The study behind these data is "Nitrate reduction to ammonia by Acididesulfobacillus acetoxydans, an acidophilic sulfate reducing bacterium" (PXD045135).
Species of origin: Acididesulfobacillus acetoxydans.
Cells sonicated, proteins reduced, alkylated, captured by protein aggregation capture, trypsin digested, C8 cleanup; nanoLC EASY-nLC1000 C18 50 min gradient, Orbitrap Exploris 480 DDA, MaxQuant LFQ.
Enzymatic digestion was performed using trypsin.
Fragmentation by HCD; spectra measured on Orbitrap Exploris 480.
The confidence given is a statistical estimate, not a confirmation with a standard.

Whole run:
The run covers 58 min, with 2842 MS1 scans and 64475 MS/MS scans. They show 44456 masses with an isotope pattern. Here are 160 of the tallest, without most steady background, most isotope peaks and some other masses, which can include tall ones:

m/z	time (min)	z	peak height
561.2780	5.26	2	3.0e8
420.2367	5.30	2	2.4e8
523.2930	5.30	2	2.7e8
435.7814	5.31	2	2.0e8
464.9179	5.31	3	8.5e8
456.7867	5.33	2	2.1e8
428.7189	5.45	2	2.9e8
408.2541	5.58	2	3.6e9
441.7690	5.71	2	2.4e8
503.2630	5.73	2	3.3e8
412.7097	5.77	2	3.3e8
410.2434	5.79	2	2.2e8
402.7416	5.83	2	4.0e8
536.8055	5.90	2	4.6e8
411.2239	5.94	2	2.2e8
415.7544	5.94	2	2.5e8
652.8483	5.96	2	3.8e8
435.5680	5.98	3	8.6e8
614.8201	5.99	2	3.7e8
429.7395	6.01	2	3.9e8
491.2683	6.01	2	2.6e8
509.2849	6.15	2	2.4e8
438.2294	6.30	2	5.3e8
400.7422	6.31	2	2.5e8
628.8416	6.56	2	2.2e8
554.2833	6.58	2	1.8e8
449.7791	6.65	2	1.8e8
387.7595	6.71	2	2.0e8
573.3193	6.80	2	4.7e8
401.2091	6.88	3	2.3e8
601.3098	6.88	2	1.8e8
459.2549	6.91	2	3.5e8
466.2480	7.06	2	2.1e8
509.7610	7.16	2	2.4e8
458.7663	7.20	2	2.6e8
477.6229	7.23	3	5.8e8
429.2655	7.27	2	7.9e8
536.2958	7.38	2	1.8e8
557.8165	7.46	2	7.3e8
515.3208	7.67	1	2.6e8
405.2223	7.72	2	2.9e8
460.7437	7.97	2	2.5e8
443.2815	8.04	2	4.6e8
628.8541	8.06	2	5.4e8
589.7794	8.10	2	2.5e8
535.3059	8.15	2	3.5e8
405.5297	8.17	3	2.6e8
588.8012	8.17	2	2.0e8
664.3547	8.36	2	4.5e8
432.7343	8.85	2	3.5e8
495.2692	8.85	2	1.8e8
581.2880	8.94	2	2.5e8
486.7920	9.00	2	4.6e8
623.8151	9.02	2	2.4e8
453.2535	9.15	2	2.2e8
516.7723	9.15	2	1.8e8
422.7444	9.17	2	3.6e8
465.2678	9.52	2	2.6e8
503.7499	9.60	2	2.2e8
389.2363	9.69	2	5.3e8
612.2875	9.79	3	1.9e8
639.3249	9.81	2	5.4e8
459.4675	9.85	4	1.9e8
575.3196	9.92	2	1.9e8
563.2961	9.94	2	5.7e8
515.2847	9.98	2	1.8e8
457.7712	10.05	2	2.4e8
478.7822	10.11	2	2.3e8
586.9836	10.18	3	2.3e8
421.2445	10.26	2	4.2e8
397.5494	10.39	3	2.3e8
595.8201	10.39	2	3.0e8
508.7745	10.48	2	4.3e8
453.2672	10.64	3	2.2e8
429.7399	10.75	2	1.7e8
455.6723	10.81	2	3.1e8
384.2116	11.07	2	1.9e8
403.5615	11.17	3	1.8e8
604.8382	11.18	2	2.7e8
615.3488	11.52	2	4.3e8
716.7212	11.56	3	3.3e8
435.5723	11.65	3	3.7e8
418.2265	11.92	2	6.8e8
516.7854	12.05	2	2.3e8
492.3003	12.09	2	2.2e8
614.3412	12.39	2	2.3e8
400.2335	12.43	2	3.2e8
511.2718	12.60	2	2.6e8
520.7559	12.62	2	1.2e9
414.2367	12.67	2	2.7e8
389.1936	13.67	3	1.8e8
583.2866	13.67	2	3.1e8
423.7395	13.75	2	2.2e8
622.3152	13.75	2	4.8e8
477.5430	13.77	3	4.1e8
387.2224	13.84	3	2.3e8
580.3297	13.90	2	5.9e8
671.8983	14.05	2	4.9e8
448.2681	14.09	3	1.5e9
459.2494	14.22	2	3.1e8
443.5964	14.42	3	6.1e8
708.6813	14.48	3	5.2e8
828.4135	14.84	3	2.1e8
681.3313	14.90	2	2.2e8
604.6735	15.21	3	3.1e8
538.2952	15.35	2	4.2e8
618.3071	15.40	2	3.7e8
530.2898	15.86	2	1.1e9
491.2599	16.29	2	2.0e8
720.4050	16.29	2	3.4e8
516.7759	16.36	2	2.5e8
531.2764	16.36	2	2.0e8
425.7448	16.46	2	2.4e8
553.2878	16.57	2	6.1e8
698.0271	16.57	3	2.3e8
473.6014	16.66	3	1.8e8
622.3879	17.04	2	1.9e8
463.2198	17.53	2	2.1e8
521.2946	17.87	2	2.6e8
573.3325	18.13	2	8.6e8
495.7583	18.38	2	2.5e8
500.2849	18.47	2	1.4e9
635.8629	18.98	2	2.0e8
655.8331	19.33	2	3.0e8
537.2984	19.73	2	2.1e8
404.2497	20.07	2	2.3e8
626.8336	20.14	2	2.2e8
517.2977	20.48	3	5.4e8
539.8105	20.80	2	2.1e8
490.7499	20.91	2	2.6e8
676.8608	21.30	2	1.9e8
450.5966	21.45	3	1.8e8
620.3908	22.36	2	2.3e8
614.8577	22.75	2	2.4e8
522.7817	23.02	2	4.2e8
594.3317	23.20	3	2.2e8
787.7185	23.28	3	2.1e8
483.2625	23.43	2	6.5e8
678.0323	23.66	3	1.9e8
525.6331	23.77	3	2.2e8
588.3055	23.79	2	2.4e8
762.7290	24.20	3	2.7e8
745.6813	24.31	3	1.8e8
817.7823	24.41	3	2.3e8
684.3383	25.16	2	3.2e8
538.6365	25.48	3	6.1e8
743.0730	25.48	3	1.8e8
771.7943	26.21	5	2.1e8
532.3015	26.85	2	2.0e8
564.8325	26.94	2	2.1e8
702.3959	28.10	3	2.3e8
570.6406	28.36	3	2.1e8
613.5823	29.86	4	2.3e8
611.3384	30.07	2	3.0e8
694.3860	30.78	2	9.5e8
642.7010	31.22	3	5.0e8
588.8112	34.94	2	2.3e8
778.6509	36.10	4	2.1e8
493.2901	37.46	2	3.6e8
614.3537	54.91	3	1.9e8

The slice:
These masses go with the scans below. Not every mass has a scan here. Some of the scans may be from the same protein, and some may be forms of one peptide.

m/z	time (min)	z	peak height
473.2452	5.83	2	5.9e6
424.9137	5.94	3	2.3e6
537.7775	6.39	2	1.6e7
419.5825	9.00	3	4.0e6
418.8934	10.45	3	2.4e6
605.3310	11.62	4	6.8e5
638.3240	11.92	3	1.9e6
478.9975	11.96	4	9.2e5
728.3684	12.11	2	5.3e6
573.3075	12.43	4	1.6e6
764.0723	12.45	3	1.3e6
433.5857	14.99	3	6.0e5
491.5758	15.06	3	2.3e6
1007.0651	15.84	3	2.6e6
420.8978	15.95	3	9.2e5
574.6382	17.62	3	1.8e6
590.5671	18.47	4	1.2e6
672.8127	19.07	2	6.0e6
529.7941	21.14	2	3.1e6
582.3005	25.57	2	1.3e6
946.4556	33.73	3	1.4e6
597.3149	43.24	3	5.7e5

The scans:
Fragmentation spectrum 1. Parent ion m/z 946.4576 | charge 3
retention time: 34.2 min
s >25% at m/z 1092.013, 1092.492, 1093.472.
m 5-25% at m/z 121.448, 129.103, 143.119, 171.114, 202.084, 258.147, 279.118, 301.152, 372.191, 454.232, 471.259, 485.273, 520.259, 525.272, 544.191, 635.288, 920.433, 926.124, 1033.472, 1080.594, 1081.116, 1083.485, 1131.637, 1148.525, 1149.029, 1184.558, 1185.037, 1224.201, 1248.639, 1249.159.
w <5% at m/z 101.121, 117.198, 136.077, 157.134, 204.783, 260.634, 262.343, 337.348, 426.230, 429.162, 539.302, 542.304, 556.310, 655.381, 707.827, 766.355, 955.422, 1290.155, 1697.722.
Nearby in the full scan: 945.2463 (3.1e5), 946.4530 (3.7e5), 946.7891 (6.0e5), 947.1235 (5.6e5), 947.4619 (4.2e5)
ID: AVSNVAIPSEDDVEYAKEWVDMNQK (0.90)
From: DUF3787 domain-containing protein (DEACI_1097, A0A8S0WMB6)
Interpreted peaks:
m/z 129.10: y1-18
m/z 136.08: Imm-Y
m/z 143.12: a2
m/z 171.11: b2
m/z 258.15: b3
m/z 260.63: y4^2
m/z 301.15: VSN internal
m/z 372.19: b4
m/z 429.16: PSED internal
m/z 454.23: b5-17
m/z 471.26: b5
m/z 520.26: y4
m/z 525.27: b6-17
m/z 542.30: b6
m/z 544.19: PSEDD internal
m/z 635.29: y5
m/z 655.38: b7
m/z 920.43: y7
m/z 1083.49: y18-17^2
m/z 1148.53: y19^2
m/z 1149.03: y19^2+i

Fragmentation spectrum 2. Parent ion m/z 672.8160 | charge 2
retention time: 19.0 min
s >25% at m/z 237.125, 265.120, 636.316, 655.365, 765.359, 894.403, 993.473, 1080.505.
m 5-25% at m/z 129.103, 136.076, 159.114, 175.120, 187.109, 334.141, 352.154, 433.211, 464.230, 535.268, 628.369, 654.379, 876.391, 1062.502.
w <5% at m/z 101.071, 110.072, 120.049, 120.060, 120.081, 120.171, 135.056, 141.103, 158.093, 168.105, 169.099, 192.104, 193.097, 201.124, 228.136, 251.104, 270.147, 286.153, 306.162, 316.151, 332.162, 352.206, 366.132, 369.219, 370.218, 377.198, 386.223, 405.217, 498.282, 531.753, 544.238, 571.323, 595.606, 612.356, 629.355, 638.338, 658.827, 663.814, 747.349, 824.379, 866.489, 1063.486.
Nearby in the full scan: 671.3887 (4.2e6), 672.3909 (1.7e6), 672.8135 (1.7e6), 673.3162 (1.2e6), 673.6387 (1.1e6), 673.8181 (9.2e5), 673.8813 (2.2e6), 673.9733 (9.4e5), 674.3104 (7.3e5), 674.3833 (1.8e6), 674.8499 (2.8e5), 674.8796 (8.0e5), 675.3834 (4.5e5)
ID: TYSVEETASAMR (0.99)
From: Antitoxin (DEACI_1997, A0A8S0WZZ1)
Interpreted peaks:
m/z 136.08: Imm-Y
m/z 158.09: y1-17
m/z 159.11: SV-28 internal
m/z 169.10: SV-18 internal
m/z 175.12: y1
m/z 187.11: SV internal
m/z 237.13: a2
m/z 251.10: YS internal
m/z 265.12: b2
m/z 306.16: y2
m/z 316.15: SVE internal
m/z 334.14: b3-18
m/z 352.15: b3
m/z 377.20: y3
m/z 433.21: b4-18
m/z 464.23: y4
m/z 531.75: y10-18^2
m/z 535.27: y5
m/z 636.32: y6
m/z 747.35: y7-18
m/z 765.36: y7
m/z 876.39: y8-18
m/z 894.40: y8
m/z 993.47: y9
m/z 1062.50: y10-18
m/z 1063.49: y10-17
m/z 1080.51: y10

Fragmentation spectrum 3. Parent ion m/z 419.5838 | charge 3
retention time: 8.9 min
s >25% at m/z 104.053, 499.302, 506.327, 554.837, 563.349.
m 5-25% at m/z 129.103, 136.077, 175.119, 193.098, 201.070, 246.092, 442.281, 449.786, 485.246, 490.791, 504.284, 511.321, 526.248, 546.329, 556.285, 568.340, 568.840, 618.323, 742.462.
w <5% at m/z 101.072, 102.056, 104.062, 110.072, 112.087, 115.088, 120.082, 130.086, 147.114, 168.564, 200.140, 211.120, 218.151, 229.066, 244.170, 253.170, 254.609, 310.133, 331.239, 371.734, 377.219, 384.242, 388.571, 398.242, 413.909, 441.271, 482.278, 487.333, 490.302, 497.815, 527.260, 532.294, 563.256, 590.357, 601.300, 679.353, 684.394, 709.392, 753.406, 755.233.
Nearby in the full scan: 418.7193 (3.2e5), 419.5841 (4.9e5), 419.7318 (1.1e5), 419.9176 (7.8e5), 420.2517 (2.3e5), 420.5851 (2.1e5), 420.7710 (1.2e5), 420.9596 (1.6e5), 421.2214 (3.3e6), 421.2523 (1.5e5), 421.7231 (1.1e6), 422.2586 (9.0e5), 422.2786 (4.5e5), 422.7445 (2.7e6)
ID: MNIRPSAAIRK (0.99)
From: Antitoxin (DEACI_1997, A0A8S0WZZ1)
Interpreted peaks:
m/z 104.05: Imm-M
m/z 112.09: Imm-R-17
m/z 129.10: y1-18
m/z 130.09: y1-17
m/z 147.11: y1
m/z 200.14: y3-17^2
m/z 229.07: b2-17
m/z 244.17: y4^2
m/z 246.09: b2
m/z 371.73: y7^2
m/z 413.91: p-17^3
m/z 441.27: y8-17^2
m/z 449.79: y8^2
m/z 487.33: y4
m/z 497.82: y9-17^2
m/z 506.33: y9^2
m/z 554.84: y10-17^2
m/z 563.35: y10^2
m/z 742.46: y7

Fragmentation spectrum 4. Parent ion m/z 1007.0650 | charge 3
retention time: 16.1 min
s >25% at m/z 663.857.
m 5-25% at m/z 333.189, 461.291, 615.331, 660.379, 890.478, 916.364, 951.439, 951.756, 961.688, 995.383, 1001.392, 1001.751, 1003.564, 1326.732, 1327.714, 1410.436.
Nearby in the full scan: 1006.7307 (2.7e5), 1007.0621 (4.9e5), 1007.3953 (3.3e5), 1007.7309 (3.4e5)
ID: no reliable match

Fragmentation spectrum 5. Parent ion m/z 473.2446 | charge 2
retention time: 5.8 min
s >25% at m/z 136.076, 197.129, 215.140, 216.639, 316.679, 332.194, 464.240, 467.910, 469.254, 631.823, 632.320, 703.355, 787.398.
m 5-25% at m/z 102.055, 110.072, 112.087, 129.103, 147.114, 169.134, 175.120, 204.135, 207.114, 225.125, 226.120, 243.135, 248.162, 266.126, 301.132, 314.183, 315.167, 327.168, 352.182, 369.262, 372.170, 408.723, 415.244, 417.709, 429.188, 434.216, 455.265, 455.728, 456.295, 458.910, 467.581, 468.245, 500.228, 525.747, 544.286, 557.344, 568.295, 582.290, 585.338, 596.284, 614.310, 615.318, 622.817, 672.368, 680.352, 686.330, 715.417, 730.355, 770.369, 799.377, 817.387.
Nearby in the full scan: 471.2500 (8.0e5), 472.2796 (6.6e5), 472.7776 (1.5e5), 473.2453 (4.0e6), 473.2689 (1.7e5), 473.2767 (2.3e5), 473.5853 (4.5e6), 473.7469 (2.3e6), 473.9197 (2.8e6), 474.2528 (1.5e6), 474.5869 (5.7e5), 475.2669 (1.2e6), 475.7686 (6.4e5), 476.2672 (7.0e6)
ID: ELAYHQGK (0.99)
From: Peptide chain release factor 2 (prfB, A0A8S0Y1N3)
Interpreted peaks:
m/z 102.06: a1
m/z 110.07: Imm-H
m/z 129.10: y1-18
m/z 136.08: Imm-Y
m/z 147.11: y1
m/z 204.14: y2
m/z 215.14: a2
m/z 225.13: b2-18
m/z 243.14: b2
m/z 266.13: HQ internal
m/z 301.13: YH internal
m/z 314.18: y3-18
m/z 315.17: y3-17
m/z 332.19: y3
m/z 352.18: y6^2
m/z 372.17: AYH internal
m/z 408.72: y7^2
m/z 429.19: YHQ internal
m/z 464.24: p-18^2
m/z 469.25: y4
m/z 500.23: AYHQ internal
m/z 596.28: b5-18
m/z 632.32: y5
m/z 686.33: y6-17
m/z 703.36: y6
m/z 799.38: b7

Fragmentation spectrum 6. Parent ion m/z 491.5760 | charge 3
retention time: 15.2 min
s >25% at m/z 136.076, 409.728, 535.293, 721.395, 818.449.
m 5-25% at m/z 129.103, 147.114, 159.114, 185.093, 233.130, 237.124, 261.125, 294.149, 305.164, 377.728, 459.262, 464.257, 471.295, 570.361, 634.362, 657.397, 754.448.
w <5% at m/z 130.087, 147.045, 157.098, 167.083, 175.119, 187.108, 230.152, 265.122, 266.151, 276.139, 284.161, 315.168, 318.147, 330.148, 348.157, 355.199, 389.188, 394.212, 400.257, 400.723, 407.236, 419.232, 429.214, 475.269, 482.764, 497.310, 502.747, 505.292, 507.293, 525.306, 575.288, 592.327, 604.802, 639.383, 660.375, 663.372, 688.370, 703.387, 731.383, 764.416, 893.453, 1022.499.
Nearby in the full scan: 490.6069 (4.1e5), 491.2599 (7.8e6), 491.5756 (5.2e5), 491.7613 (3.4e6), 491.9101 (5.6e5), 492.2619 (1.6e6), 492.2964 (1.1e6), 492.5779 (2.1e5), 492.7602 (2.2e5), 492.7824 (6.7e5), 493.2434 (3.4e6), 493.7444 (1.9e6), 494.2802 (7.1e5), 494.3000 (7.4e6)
Against scan 2, the neutral mass is about 128.09 Da heavier. Shared peaks include that scan's b2. Shifted by that mass: scan 2's y3 to 505.29 (y4 here), y4 to 592.33 (y5 here), y5 to 663.37 (y6 here), y6 to 764.42 (y7 here), y7 to 893.45 (y8 here).
ID: TYSVEETASAMRK (0.99)
From: Antitoxin (DEACI_1997, A0A8S0WZZ1)
Interpreted peaks:
m/z 129.10: y1-18
m/z 130.09: y1-17
m/z 136.08: Imm-Y
m/z 147.11: y1
m/z 237.12: a2
m/z 265.12: b2
m/z 502.75: y9-18^2
m/z 505.29: y4
m/z 575.29: y5-17
m/z 592.33: y5
m/z 604.80: y11^2
m/z 663.37: y6
m/z 764.42: y7
m/z 893.45: y8
m/z 1022.50: y9
Probably mixed in: YPSVAGIM[+15.9949]K, 2+, precursor 491.26. Ions: b2 261.13, y2 294.15, b3 348.16, y3 407.24, y4 464.26, y5 535.29, y6 634.36, b7 688.37, y7 721.40, y8 818.45

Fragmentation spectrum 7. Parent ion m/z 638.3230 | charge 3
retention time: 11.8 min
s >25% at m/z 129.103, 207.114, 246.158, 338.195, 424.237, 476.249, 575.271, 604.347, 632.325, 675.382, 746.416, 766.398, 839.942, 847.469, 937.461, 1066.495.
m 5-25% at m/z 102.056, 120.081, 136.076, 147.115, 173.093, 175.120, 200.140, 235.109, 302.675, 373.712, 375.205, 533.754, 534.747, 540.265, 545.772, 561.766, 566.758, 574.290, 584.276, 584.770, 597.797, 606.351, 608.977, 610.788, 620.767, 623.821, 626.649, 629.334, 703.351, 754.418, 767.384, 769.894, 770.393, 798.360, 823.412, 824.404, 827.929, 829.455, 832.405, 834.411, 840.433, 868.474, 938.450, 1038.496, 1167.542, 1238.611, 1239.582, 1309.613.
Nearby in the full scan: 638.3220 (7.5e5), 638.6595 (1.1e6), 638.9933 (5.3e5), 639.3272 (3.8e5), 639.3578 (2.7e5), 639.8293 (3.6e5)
ID: AYFREVGNETAAKTEAR (0.99)
From: FtsK gamma domain protein (DEACI_2087, A0A8S0X574)
Interpreted peaks:
m/z 102.06: Imm-E
m/z 120.08: Imm-F
m/z 136.08: Imm-Y
m/z 173.09: TA internal
m/z 175.12: y1
m/z 200.14: AK internal
m/z 207.11: a2
m/z 235.11: b2
m/z 246.16: y2
m/z 302.68: y5^2
m/z 338.20: y6^2
m/z 373.71: y7^2
m/z 375.21: y3
m/z 424.24: y8^2
m/z 476.25: y4
m/z 533.75: b9^2
m/z 545.77: y10^2
m/z 574.29: y11^2
m/z 575.27: b10-18^2
m/z 584.28: b10^2
m/z 604.35: y5
m/z 610.79: b11-18^2
m/z 623.82: y12^2
m/z 632.33: p-18^3
m/z 675.38: y6
m/z 746.42: y7
m/z 766.40: b6
m/z 769.89: b14^2
m/z 770.39: b14^2+i
m/z 823.41: b7
m/z 829.46: y8-18
m/z 834.41: b15^2
m/z 839.94: y15^2
m/z 847.47: y8
m/z 937.46: b8
m/z 1066.50: b9
m/z 1167.54: b10
m/z 1238.61: b11
m/z 1309.61: b12

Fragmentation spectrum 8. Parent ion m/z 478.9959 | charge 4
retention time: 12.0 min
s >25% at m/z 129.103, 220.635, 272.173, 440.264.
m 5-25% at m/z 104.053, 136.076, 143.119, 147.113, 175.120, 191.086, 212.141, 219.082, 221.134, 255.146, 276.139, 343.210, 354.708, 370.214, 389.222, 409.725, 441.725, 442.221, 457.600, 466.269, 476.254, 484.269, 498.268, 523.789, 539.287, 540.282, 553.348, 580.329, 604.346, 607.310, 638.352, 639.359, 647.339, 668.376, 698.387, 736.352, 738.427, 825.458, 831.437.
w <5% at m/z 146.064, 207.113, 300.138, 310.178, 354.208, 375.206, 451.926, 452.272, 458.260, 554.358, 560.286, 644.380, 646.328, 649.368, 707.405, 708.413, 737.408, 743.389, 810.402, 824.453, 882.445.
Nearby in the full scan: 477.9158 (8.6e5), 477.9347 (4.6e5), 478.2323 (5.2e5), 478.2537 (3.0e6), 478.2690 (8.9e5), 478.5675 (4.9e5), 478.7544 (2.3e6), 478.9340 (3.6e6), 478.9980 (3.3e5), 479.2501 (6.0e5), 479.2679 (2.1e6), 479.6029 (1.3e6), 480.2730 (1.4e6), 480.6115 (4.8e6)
The same neutral mass as scan 7, at another charge and at about the same time. The peaks in common include scan 7's y1, y4 and y5.
ID: AYFREVGNETAAKTEAR (0.90)
From: FtsK gamma domain protein (DEACI_2087, A0A8S0X574)
Interpreted peaks:
m/z 136.08: Imm-Y
m/z 175.12: y1
m/z 207.11: a2
m/z 476.25: y4
m/z 560.29: y15^3
m/z 604.35: y5
Probably mixed in: M[+15.9949]KISKYDLPAPR, 3+, precursor 478.93. Ions: y2 272.17, b2 276.14, y3 343.21, b3 389.22, y4 440.26, y5 553.35, y6 668.38, y7 831.44

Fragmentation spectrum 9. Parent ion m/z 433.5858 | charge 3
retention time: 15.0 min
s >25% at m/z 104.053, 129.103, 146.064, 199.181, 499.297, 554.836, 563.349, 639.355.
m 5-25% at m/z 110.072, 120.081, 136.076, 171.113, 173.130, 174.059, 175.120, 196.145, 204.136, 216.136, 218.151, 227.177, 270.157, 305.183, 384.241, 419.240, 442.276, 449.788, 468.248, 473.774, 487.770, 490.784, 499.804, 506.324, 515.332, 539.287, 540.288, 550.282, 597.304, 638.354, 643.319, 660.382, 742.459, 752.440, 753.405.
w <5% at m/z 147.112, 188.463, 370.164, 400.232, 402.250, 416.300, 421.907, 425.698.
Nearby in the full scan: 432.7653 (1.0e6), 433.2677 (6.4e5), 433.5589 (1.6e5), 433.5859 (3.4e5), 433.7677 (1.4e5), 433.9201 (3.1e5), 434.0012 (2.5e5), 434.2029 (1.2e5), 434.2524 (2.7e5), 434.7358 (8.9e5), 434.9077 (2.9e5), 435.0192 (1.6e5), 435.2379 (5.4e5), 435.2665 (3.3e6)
Relative to scan 3, the neutral mass is about 42.01 Da heavier. Recurring here: that scan's y1, y7, y8^2, y9^2 and y10^2.
ID: [+42.0106]-MNIRPSAAIRK (0.99)
From: Antitoxin (DEACI_1997, A0A8S0WZZ1)
Interpreted peaks:
m/z 104.05: Imm-M
m/z 129.10: y1-18
m/z 146.06: a1
m/z 147.11: y1
m/z 174.06: b1
m/z 416.30: y3
m/z 449.79: y8^2
m/z 506.32: y9^2
m/z 554.84: y10-17^2
m/z 563.35: y10^2
m/z 742.46: y7
Probably mixed in: ILVAYSKA, 2+, precursor 432.77. Ions: y2 218.15, b2 227.18, y3 305.18, y4 468.25, y5 539.29, y6 638.35

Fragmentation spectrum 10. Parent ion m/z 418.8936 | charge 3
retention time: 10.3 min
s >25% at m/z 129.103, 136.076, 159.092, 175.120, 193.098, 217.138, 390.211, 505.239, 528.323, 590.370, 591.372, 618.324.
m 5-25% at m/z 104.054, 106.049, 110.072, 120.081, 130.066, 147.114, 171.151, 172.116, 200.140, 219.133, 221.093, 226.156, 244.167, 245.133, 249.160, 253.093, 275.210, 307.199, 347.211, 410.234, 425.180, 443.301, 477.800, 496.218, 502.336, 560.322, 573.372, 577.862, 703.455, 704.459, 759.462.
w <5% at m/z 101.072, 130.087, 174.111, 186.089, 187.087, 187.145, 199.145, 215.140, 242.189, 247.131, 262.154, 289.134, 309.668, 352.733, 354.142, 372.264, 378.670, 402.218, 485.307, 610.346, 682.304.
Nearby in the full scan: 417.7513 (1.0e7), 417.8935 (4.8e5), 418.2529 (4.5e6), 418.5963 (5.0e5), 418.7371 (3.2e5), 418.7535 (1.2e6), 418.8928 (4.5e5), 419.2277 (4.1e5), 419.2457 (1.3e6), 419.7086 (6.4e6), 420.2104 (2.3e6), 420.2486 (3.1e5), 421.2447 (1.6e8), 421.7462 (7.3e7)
ID: HDTAAWANIKK (0.90)
From: DUF3787 domain-containing protein (DEACI_1097, A0A8S0WMB6)
Interpreted peaks:
m/z 110.07: Imm-H
m/z 129.10: y1-18
m/z 130.09: y1-17
m/z 147.11: y1
m/z 159.09: Imm-W
m/z 253.09: b2
m/z 275.21: y2
m/z 354.14: b3
m/z 425.18: b4
m/z 485.31: y4-17
m/z 496.22: b5
m/z 502.34: y4
m/z 573.37: y5
m/z 682.30: b6
m/z 759.46: y6
Probably mixed in: MIFAKPK, 2+, precursor 417.75. Ions: y2 244.17, b2 245.13, y3 372.26, y4 443.30, y5 590.37, y6 703.46

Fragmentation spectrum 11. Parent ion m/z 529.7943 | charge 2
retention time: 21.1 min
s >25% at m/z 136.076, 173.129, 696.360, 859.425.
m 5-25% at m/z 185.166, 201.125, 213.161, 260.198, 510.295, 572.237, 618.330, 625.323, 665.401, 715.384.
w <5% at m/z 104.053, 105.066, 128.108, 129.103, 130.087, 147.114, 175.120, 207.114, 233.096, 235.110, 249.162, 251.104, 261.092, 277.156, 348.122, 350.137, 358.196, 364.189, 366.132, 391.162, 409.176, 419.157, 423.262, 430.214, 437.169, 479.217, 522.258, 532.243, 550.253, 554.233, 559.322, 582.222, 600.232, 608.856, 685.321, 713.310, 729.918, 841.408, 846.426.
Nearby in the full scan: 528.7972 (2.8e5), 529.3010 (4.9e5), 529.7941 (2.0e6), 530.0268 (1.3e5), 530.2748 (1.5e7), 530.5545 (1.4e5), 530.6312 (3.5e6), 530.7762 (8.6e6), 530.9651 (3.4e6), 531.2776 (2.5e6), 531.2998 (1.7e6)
ID: LVMPPMATAK (0.90)
From: NADH oxidase (DEACI_1308, A0A8S0W3M4)
Interpreted peaks:
m/z 104.05: Imm-M
m/z 129.10: y1-18
m/z 130.09: y1-17
m/z 147.11: y1
m/z 185.17: a2
m/z 201.13: y2-17
m/z 213.16: b2
m/z 358.20: y7^2
m/z 618.33: y6
m/z 715.38: y7
m/z 846.43: y8
Probably mixed in: SIYADSYLK, 2+, precursor 530.27. Ions: y2 260.20, b3 364.19, y3 423.26, y4 510.30, b5 550.25, y5 625.32, y6 696.36, y7 859.43

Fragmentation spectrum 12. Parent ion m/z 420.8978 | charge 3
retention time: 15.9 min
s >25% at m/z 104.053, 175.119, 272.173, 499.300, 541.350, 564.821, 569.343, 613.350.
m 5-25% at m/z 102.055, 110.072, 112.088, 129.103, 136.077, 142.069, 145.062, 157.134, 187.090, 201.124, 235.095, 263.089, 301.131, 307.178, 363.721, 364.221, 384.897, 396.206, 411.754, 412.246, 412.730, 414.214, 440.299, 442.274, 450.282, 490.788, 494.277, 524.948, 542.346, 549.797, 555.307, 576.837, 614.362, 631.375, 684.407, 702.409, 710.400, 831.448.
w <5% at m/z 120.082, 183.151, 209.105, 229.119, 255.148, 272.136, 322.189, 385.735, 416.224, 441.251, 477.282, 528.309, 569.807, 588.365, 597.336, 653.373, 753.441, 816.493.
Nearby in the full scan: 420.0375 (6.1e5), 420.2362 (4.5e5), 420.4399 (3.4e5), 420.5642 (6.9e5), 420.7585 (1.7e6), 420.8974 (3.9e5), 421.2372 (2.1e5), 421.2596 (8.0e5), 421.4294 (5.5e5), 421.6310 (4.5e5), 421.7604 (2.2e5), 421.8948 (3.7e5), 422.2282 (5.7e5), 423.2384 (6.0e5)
ID: MMNIRPSAAIR via the M+1 peak (0.99)
From: Antitoxin (DEACI_1997, A0A8S0WZZ1)
Interpreted peaks:
m/z 104.05: Imm-M
m/z 112.09: Imm-R-17
m/z 175.12: y1
m/z 235.10: a2
m/z 263.09: b2
m/z 385.74: y7^2
m/z 442.27: y8^2
m/z 490.79: y9-17^2
m/z 499.30: y9^2
m/z 564.82: y10^2
m/z 597.34: y6-17
m/z 614.36: y6
m/z 753.44: y7-17

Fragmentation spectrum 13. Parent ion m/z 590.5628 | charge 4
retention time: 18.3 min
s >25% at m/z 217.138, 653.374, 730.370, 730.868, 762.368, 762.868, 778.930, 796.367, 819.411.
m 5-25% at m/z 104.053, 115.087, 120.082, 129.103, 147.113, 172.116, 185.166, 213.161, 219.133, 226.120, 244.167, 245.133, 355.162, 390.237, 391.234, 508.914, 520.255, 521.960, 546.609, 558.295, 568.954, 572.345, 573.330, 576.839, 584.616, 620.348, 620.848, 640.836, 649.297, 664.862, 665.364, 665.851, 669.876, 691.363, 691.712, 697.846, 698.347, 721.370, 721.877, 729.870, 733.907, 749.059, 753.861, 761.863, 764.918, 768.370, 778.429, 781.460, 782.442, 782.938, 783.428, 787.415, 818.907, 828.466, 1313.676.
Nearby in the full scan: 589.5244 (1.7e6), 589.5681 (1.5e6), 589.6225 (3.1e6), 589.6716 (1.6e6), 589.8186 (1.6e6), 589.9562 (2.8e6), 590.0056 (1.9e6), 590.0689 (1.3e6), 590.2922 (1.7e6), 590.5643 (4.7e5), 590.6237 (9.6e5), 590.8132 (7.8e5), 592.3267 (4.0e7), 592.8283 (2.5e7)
ID: TRFDEFPQVSDQKKPGNLPR (0.90)
From: Phosphatidylethanolamine N-methyltransferase (DEACI_0119, A0A8S0VVH5)
Interpreted peaks:
m/z 120.08: Imm-F
m/z 391.23: y7^2
m/z 520.26: b4
m/z 521.96: y14^3
m/z 576.84: y10^2
m/z 620.35: y11^2
m/z 620.85: y11^2+i
m/z 649.30: b5
m/z 653.37: y6
m/z 669.88: y12^2
m/z 733.91: y13^2
m/z 768.37: a6
m/z 781.46: y7
m/z 782.44: y14^2
m/z 782.94: y14^2+i
m/z 796.37: b6

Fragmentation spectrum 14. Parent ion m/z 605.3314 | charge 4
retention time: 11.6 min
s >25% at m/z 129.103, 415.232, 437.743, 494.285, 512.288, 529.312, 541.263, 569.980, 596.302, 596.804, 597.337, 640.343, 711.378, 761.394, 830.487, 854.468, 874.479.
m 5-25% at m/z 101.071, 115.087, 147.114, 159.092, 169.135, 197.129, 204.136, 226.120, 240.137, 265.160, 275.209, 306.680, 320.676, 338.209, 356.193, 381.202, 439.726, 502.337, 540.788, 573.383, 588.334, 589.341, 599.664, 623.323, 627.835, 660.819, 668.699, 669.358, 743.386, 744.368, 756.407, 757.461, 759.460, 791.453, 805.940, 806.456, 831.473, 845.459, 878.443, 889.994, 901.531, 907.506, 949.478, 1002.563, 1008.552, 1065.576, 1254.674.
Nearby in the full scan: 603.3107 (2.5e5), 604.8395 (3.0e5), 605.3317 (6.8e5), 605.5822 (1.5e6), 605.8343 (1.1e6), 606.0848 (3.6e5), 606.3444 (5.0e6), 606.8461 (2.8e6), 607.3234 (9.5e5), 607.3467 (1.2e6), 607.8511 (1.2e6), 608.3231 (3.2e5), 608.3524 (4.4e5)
Against scan 10, the neutral mass is about 1163.64 Da heavier. The peaks in common include that scan's y1, y2, y4, y5 and y6.
ID: KQSAPQAPVEKHDTAAWANIKK (0.99)
From: DUF3787 domain-containing protein (DEACI_1097, A0A8S0WMB6)
Interpreted peaks:
m/z 101.07: Imm-Q
m/z 129.10: y1-18
m/z 147.11: y1
m/z 159.09: Imm-W
m/z 169.14: PV-28 internal
m/z 197.13: PV internal
m/z 226.12: PQ internal
m/z 240.14: b2-17
m/z 275.21: y2
m/z 320.68: b6^2
m/z 356.19: b7^2
m/z 415.23: b4
m/z 502.34: y4
m/z 512.29: b5
m/z 569.98: y15^3
m/z 573.38: y5
m/z 623.32: b6-17
m/z 627.84: y11^2
m/z 640.34: b6
m/z 668.70: y18^3
m/z 711.38: b7
m/z 756.41: y13^2
m/z 759.46: y6
m/z 805.94: y14^2
m/z 830.49: y7
m/z 845.46: y15-18^2
m/z 854.47: y15^2
m/z 889.99: y16^2
m/z 901.53: y8
m/z 907.51: b9
m/z 1254.67: y11

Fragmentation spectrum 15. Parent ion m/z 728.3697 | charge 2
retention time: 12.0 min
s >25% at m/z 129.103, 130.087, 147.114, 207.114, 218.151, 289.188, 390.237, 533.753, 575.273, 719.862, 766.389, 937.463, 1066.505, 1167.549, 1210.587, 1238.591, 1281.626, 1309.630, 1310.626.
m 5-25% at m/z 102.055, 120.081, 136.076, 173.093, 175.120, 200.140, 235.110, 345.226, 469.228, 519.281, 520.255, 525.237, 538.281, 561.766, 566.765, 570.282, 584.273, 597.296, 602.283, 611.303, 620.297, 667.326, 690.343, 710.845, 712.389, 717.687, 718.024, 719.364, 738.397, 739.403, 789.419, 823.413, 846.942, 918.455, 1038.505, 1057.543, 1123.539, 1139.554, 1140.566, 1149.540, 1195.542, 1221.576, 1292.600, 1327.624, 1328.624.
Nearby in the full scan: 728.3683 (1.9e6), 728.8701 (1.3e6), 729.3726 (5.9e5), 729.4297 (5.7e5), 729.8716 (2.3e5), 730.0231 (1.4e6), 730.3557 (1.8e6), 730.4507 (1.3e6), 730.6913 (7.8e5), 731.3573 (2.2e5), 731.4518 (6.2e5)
Relative to scan 7, this peptide measures about 457.22 Da lighter. Shared peaks include scan 7's b7, b8, b9, b9^2, b10, b10^2, b11 and b12. Shifted by that mass: scan 7's y7 to 289.19 (y3 here), y8 to 390.24 (y4 here).
ID: AYFREVGNETAAK (0.99)
From: FtsK gamma domain protein (DEACI_2087, A0A8S0X574)
Interpreted peaks:
m/z 102.06: Imm-E
m/z 120.08: Imm-F
m/z 129.10: y1-18
m/z 130.09: y1-17
m/z 136.08: Imm-Y
m/z 147.11: y1
m/z 173.09: TA internal
m/z 200.14: y2-18
m/z 207.11: a2
m/z 218.15: y2
m/z 235.11: b2
m/z 289.19: y3
m/z 390.24: y4
m/z 469.23: b8^2
m/z 519.28: y5
m/z 525.24: b9-17^2
m/z 533.75: b9^2
m/z 538.28: b4
m/z 575.27: b10-18^2
m/z 584.27: b10^2
m/z 667.33: b5
m/z 690.34: y7
m/z 719.36: p-18^2
m/z 719.86: p-17^2
m/z 738.40: a6
m/z 766.39: b6
m/z 789.42: y8
m/z 823.41: b7
m/z 918.46: y9
m/z 937.46: b8
m/z 1038.51: a9
m/z 1057.54: y10-17
m/z 1066.51: b9
m/z 1139.55: a10
m/z 1140.57: a10+i
m/z 1149.54: b10-18
m/z 1167.55: b10
m/z 1210.59: a11
m/z 1221.58: b11-17
m/z 1238.59: b11
m/z 1281.63: a12
m/z 1292.60: b12-17
m/z 1309.63: b12
m/z 1310.63: b12+i

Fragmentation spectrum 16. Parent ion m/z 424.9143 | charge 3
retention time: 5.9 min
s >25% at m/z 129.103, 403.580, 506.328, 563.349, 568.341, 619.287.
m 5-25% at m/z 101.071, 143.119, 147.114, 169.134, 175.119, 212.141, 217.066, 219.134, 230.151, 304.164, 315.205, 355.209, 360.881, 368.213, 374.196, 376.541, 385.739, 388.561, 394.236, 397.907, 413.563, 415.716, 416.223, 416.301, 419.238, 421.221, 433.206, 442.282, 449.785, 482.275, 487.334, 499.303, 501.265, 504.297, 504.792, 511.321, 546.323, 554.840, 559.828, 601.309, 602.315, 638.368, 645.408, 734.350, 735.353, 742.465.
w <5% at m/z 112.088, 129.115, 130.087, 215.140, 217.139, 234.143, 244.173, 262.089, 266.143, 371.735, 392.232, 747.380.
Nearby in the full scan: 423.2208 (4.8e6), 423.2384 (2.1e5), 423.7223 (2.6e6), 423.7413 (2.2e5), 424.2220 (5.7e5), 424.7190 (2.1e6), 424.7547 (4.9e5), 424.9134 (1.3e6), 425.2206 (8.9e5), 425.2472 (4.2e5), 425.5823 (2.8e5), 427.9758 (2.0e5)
Compared with scan 3, the neutral mass is about 15.99 Da heavier. Recurring here: scan 3's y1, y4, y4^2, y7, y7^2, y8^2, y9^2 and y10^2. Moved by the same mass: scan 3's b2 to 262.09.
ID: M[+15.9949]NIRPSAAIRK (0.99)
From: Antitoxin (DEACI_1997, A0A8S0WZZ1)
Interpreted peaks:
m/z 112.09: Imm-R-17
m/z 129.10: y1-18
m/z 129.12: Imm-R
m/z 130.09: y1-17
m/z 147.11: y1
m/z 244.17: y4^2
m/z 262.09: b2
m/z 266.14: b4^2
m/z 371.74: y7^2
m/z 403.58: p-64^3
m/z 416.30: y3
m/z 419.24: p-17^3
m/z 449.79: y8^2
m/z 487.33: y4
m/z 506.33: y9^2
m/z 554.84: y10-17^2
m/z 563.35: y10^2
m/z 645.41: y6
m/z 742.47: y7

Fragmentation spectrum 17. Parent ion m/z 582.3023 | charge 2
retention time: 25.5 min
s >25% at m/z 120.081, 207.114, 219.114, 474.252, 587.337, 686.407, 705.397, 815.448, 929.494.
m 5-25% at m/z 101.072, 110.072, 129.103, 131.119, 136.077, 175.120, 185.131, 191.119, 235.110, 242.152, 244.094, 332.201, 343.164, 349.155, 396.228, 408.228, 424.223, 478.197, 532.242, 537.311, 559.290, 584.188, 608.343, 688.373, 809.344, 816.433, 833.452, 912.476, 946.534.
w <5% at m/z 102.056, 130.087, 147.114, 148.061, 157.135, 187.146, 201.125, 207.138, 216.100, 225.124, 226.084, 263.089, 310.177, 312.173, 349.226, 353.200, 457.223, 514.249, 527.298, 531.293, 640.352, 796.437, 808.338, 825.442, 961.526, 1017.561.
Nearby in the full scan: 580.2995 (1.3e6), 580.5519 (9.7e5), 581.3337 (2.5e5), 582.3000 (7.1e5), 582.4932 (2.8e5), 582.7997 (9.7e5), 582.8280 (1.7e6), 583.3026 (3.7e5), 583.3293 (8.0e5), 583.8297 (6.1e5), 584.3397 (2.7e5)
ID: SFNEVLPMAR (0.99)
From: Glycosyl transferase 2 (DEACI_0190, A0A8S0WKS4)
Interpreted peaks:
m/z 102.06: Imm-E
m/z 120.08: Imm-F
m/z 175.12: y1
m/z 207.11: a2
m/z 216.10: NE-28 internal
m/z 226.08: NE-18 internal
m/z 235.11: b2
m/z 244.09: NE internal
m/z 343.16: NEV internal
m/z 349.16: b3
m/z 408.23: y7^2
m/z 457.22: y4-17
m/z 474.25: y4
m/z 478.20: b4
m/z 587.34: y5
m/z 686.41: y6
m/z 815.45: y7
m/z 929.49: y8
Probably mixed in: FALQPALNYK, 2+, precursor 582.83. Ions: y1 147.11, b2 219.11, y2 310.18, b3 332.20, y3 424.22, y5 608.34, y6 705.40, y7 833.45

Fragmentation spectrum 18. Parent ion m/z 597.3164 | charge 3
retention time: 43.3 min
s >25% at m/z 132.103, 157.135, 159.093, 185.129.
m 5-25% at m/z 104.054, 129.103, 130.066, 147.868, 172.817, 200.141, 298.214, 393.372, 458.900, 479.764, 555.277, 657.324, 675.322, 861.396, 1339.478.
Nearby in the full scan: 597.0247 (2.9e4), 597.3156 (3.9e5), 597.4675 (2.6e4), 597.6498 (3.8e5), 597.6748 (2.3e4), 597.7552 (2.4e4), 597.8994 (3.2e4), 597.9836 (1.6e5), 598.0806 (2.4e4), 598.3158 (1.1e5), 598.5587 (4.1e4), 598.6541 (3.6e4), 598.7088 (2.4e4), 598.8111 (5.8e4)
ID: ALLNDSAWAGKAMESLI (0.60)
From: NADH oxidase (DEACI_1308, A0A8S0W3M4), if the peptide is right
Interpreted peaks:
m/z 104.05: Imm-M
m/z 132.10: y1
m/z 157.14: a2
m/z 159.09: Imm-W
m/z 185.13: b2
m/z 200.14: KA internal
m/z 298.21: b3

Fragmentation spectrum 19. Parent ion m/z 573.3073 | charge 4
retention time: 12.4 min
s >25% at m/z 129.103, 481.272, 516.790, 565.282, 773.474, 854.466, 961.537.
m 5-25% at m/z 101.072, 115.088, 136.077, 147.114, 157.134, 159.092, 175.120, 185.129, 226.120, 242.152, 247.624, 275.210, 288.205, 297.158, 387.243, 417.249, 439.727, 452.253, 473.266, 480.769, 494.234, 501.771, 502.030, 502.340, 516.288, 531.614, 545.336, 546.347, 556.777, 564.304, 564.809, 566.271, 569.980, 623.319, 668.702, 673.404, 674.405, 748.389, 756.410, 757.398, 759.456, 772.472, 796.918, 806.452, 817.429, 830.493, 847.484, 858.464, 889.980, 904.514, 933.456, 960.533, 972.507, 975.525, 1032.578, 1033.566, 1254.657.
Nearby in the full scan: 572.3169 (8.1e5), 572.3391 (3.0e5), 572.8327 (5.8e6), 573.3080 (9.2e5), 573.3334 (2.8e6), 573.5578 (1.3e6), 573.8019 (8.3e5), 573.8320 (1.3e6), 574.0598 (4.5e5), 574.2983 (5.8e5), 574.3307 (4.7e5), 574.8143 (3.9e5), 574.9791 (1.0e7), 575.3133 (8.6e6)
Compared with scan 14, this peptide measures about 128.10 Da lighter. Recurring here: scan 14's y6, y7, y11, y13^2, y15^2, y15^3, y16^2 and y18^3.
ID: QSAPQAPVEKHDTAAWANIKK (0.99)
From: DUF3787 domain-containing protein (DEACI_1097, A0A8S0WMB6)
Interpreted peaks:
m/z 101.07: a1
m/z 129.10: y1-18
m/z 147.11: y1
m/z 159.09: Imm-W
m/z 275.21: y2
m/z 297.16: APQ internal
m/z 494.23: b5-18
m/z 502.34: y4
m/z 565.28: b6-18
m/z 566.27: b6-17
m/z 569.98: y15^3
m/z 668.70: y18^3
m/z 756.41: y13^2
m/z 759.46: y6
m/z 830.49: y7
m/z 854.47: y15^2
m/z 889.98: y16^2
m/z 1254.66: y11
Probably mixed in: IAGMVQKELR, 2+, precursor 572.83. Ions: y1 175.12, b2 185.13, b3 242.15, y2 288.21, y3 417.25, y5 673.40, y6 772.47, y8 960.53

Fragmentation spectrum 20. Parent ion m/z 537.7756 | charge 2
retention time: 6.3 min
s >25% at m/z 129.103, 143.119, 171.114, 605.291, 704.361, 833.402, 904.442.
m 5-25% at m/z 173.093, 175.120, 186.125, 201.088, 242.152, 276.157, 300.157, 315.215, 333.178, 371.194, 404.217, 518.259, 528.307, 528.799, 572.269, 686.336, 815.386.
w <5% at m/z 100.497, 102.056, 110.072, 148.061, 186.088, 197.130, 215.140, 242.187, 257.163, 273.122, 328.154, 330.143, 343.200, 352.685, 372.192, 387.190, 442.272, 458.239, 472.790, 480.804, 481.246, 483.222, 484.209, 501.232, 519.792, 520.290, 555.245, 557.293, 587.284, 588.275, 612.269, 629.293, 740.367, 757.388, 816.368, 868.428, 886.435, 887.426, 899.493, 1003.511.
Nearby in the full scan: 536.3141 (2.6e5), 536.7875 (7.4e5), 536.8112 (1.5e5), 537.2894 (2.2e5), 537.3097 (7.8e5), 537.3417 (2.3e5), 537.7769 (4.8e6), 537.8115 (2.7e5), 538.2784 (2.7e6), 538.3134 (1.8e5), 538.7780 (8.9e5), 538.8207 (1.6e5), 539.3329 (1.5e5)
ID: AVAEVSNAGKE (0.99)
From: Antitoxin (DEACI_1997, A0A8S0WZZ1)
Interpreted peaks:
m/z 102.06: Imm-E
m/z 143.12: a2
m/z 148.06: y1
m/z 171.11: b2
m/z 173.09: AE-28 internal
m/z 186.09: NA internal
m/z 186.13: GK internal
m/z 201.09: AE internal
m/z 242.15: b3
m/z 257.16: AGK internal
m/z 273.12: SNA internal
m/z 276.16: y2
m/z 300.16: VAE internal
m/z 330.14: SNAG internal
m/z 333.18: y3
m/z 343.20: a4
m/z 352.69: y7^2
m/z 371.19: b4
m/z 372.19: VSNA internal
m/z 387.19: y4-17
m/z 404.22: y4
m/z 501.23: y5-17
m/z 518.26: y5
m/z 557.29: b6
m/z 587.28: y6-18
m/z 605.29: y6
m/z 704.36: y7
m/z 815.39: y8-18
m/z 833.40: y8
m/z 886.44: y9-18
m/z 904.44: y9
m/z 1003.51: y10

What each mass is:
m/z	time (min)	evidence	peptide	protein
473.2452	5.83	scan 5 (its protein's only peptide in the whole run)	ELAYHQGK	prfB (rests on one peptide)
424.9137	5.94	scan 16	M[+15.9949]NIRPSAAIRK	Antitoxin (A0A8S0WZZ1)
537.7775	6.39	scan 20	AVAEVSNAGKE	Antitoxin (A0A8S0WZZ1)
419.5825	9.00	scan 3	MNIRPSAAIRK	Antitoxin (A0A8S0WZZ1)
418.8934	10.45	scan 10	HDTAAWANIKK	DUF3787 domain-containing protein (A0A8S0WMB6)
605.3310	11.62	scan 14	KQSAPQAPVEKHDTAAWANIKK	DUF3787 domain-containing protein (A0A8S0WMB6)
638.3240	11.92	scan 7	AYFREVGNETAAKTEAR	FtsK gamma domain protein (A0A8S0X574)
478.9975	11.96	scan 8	AYFREVGNETAAKTEAR	FtsK gamma domain protein (A0A8S0X574)
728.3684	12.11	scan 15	AYFREVGNETAAK	FtsK gamma domain protein (A0A8S0X574)
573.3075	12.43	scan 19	QSAPQAPVEKHDTAAWANIKK	DUF3787 domain-containing protein (A0A8S0WMB6)
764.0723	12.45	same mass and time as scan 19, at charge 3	QSAPQAPVEKHDTAAWANIKK	DUF3787 domain-containing protein (A0A8S0WMB6)
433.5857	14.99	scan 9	[+42.0106]-MNIRPSAAIRK	Antitoxin (A0A8S0WZZ1)
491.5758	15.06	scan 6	TYSVEETASAMRK	Antitoxin (A0A8S0WZZ1)
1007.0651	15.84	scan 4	unknown	-
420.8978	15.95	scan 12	MMNIRPSAAIR via the M+1 peak	Antitoxin (A0A8S0WZZ1)
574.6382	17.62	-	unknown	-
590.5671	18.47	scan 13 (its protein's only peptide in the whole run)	TRFDEFPQVSDQKKPGNLPR	Phosphatidylethanolamine N-methyltransferase (A0A8S0VVH5) (rests on one peptide)
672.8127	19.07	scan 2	TYSVEETASAMR	Antitoxin (A0A8S0WZZ1)
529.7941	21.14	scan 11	LVMPPMATAK	NADH oxidase (A0A8S0W3M4)
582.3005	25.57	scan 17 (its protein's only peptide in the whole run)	SFNEVLPMAR	Glycosyl transferase 2 (A0A8S0WKS4) (rests on one peptide)
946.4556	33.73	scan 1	AVSNVAIPSEDDVEYAKEWVDMNQK	DUF3787 domain-containing protein (A0A8S0WMB6)
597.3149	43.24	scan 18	ALLNDSAWAGKAMESLI (uncertain)	NADH oxidase (A0A8S0W3M4), if the peptide is right

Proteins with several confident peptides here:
- Scans 1, 10, 14 and 19: 4 peptides of DUF3787 domain-containing protein (DEACI_1097, A0A8S0WMB6). These scans cover residues 7-28 and 31-55 of its 55 residues.
- Scans 2, 3, 6, 9, 12, 16 and 20: 5 peptides of Antitoxin (DEACI_1997, A0A8S0WZZ1). These scans cover residues 1-12 and 71-94 of its 94 residues.
- Scans 7, 8 and 15: 2 peptides of FtsK gamma domain protein (DEACI_2087, A0A8S0X574). These scans cover residues 270-286 of its 481 residues.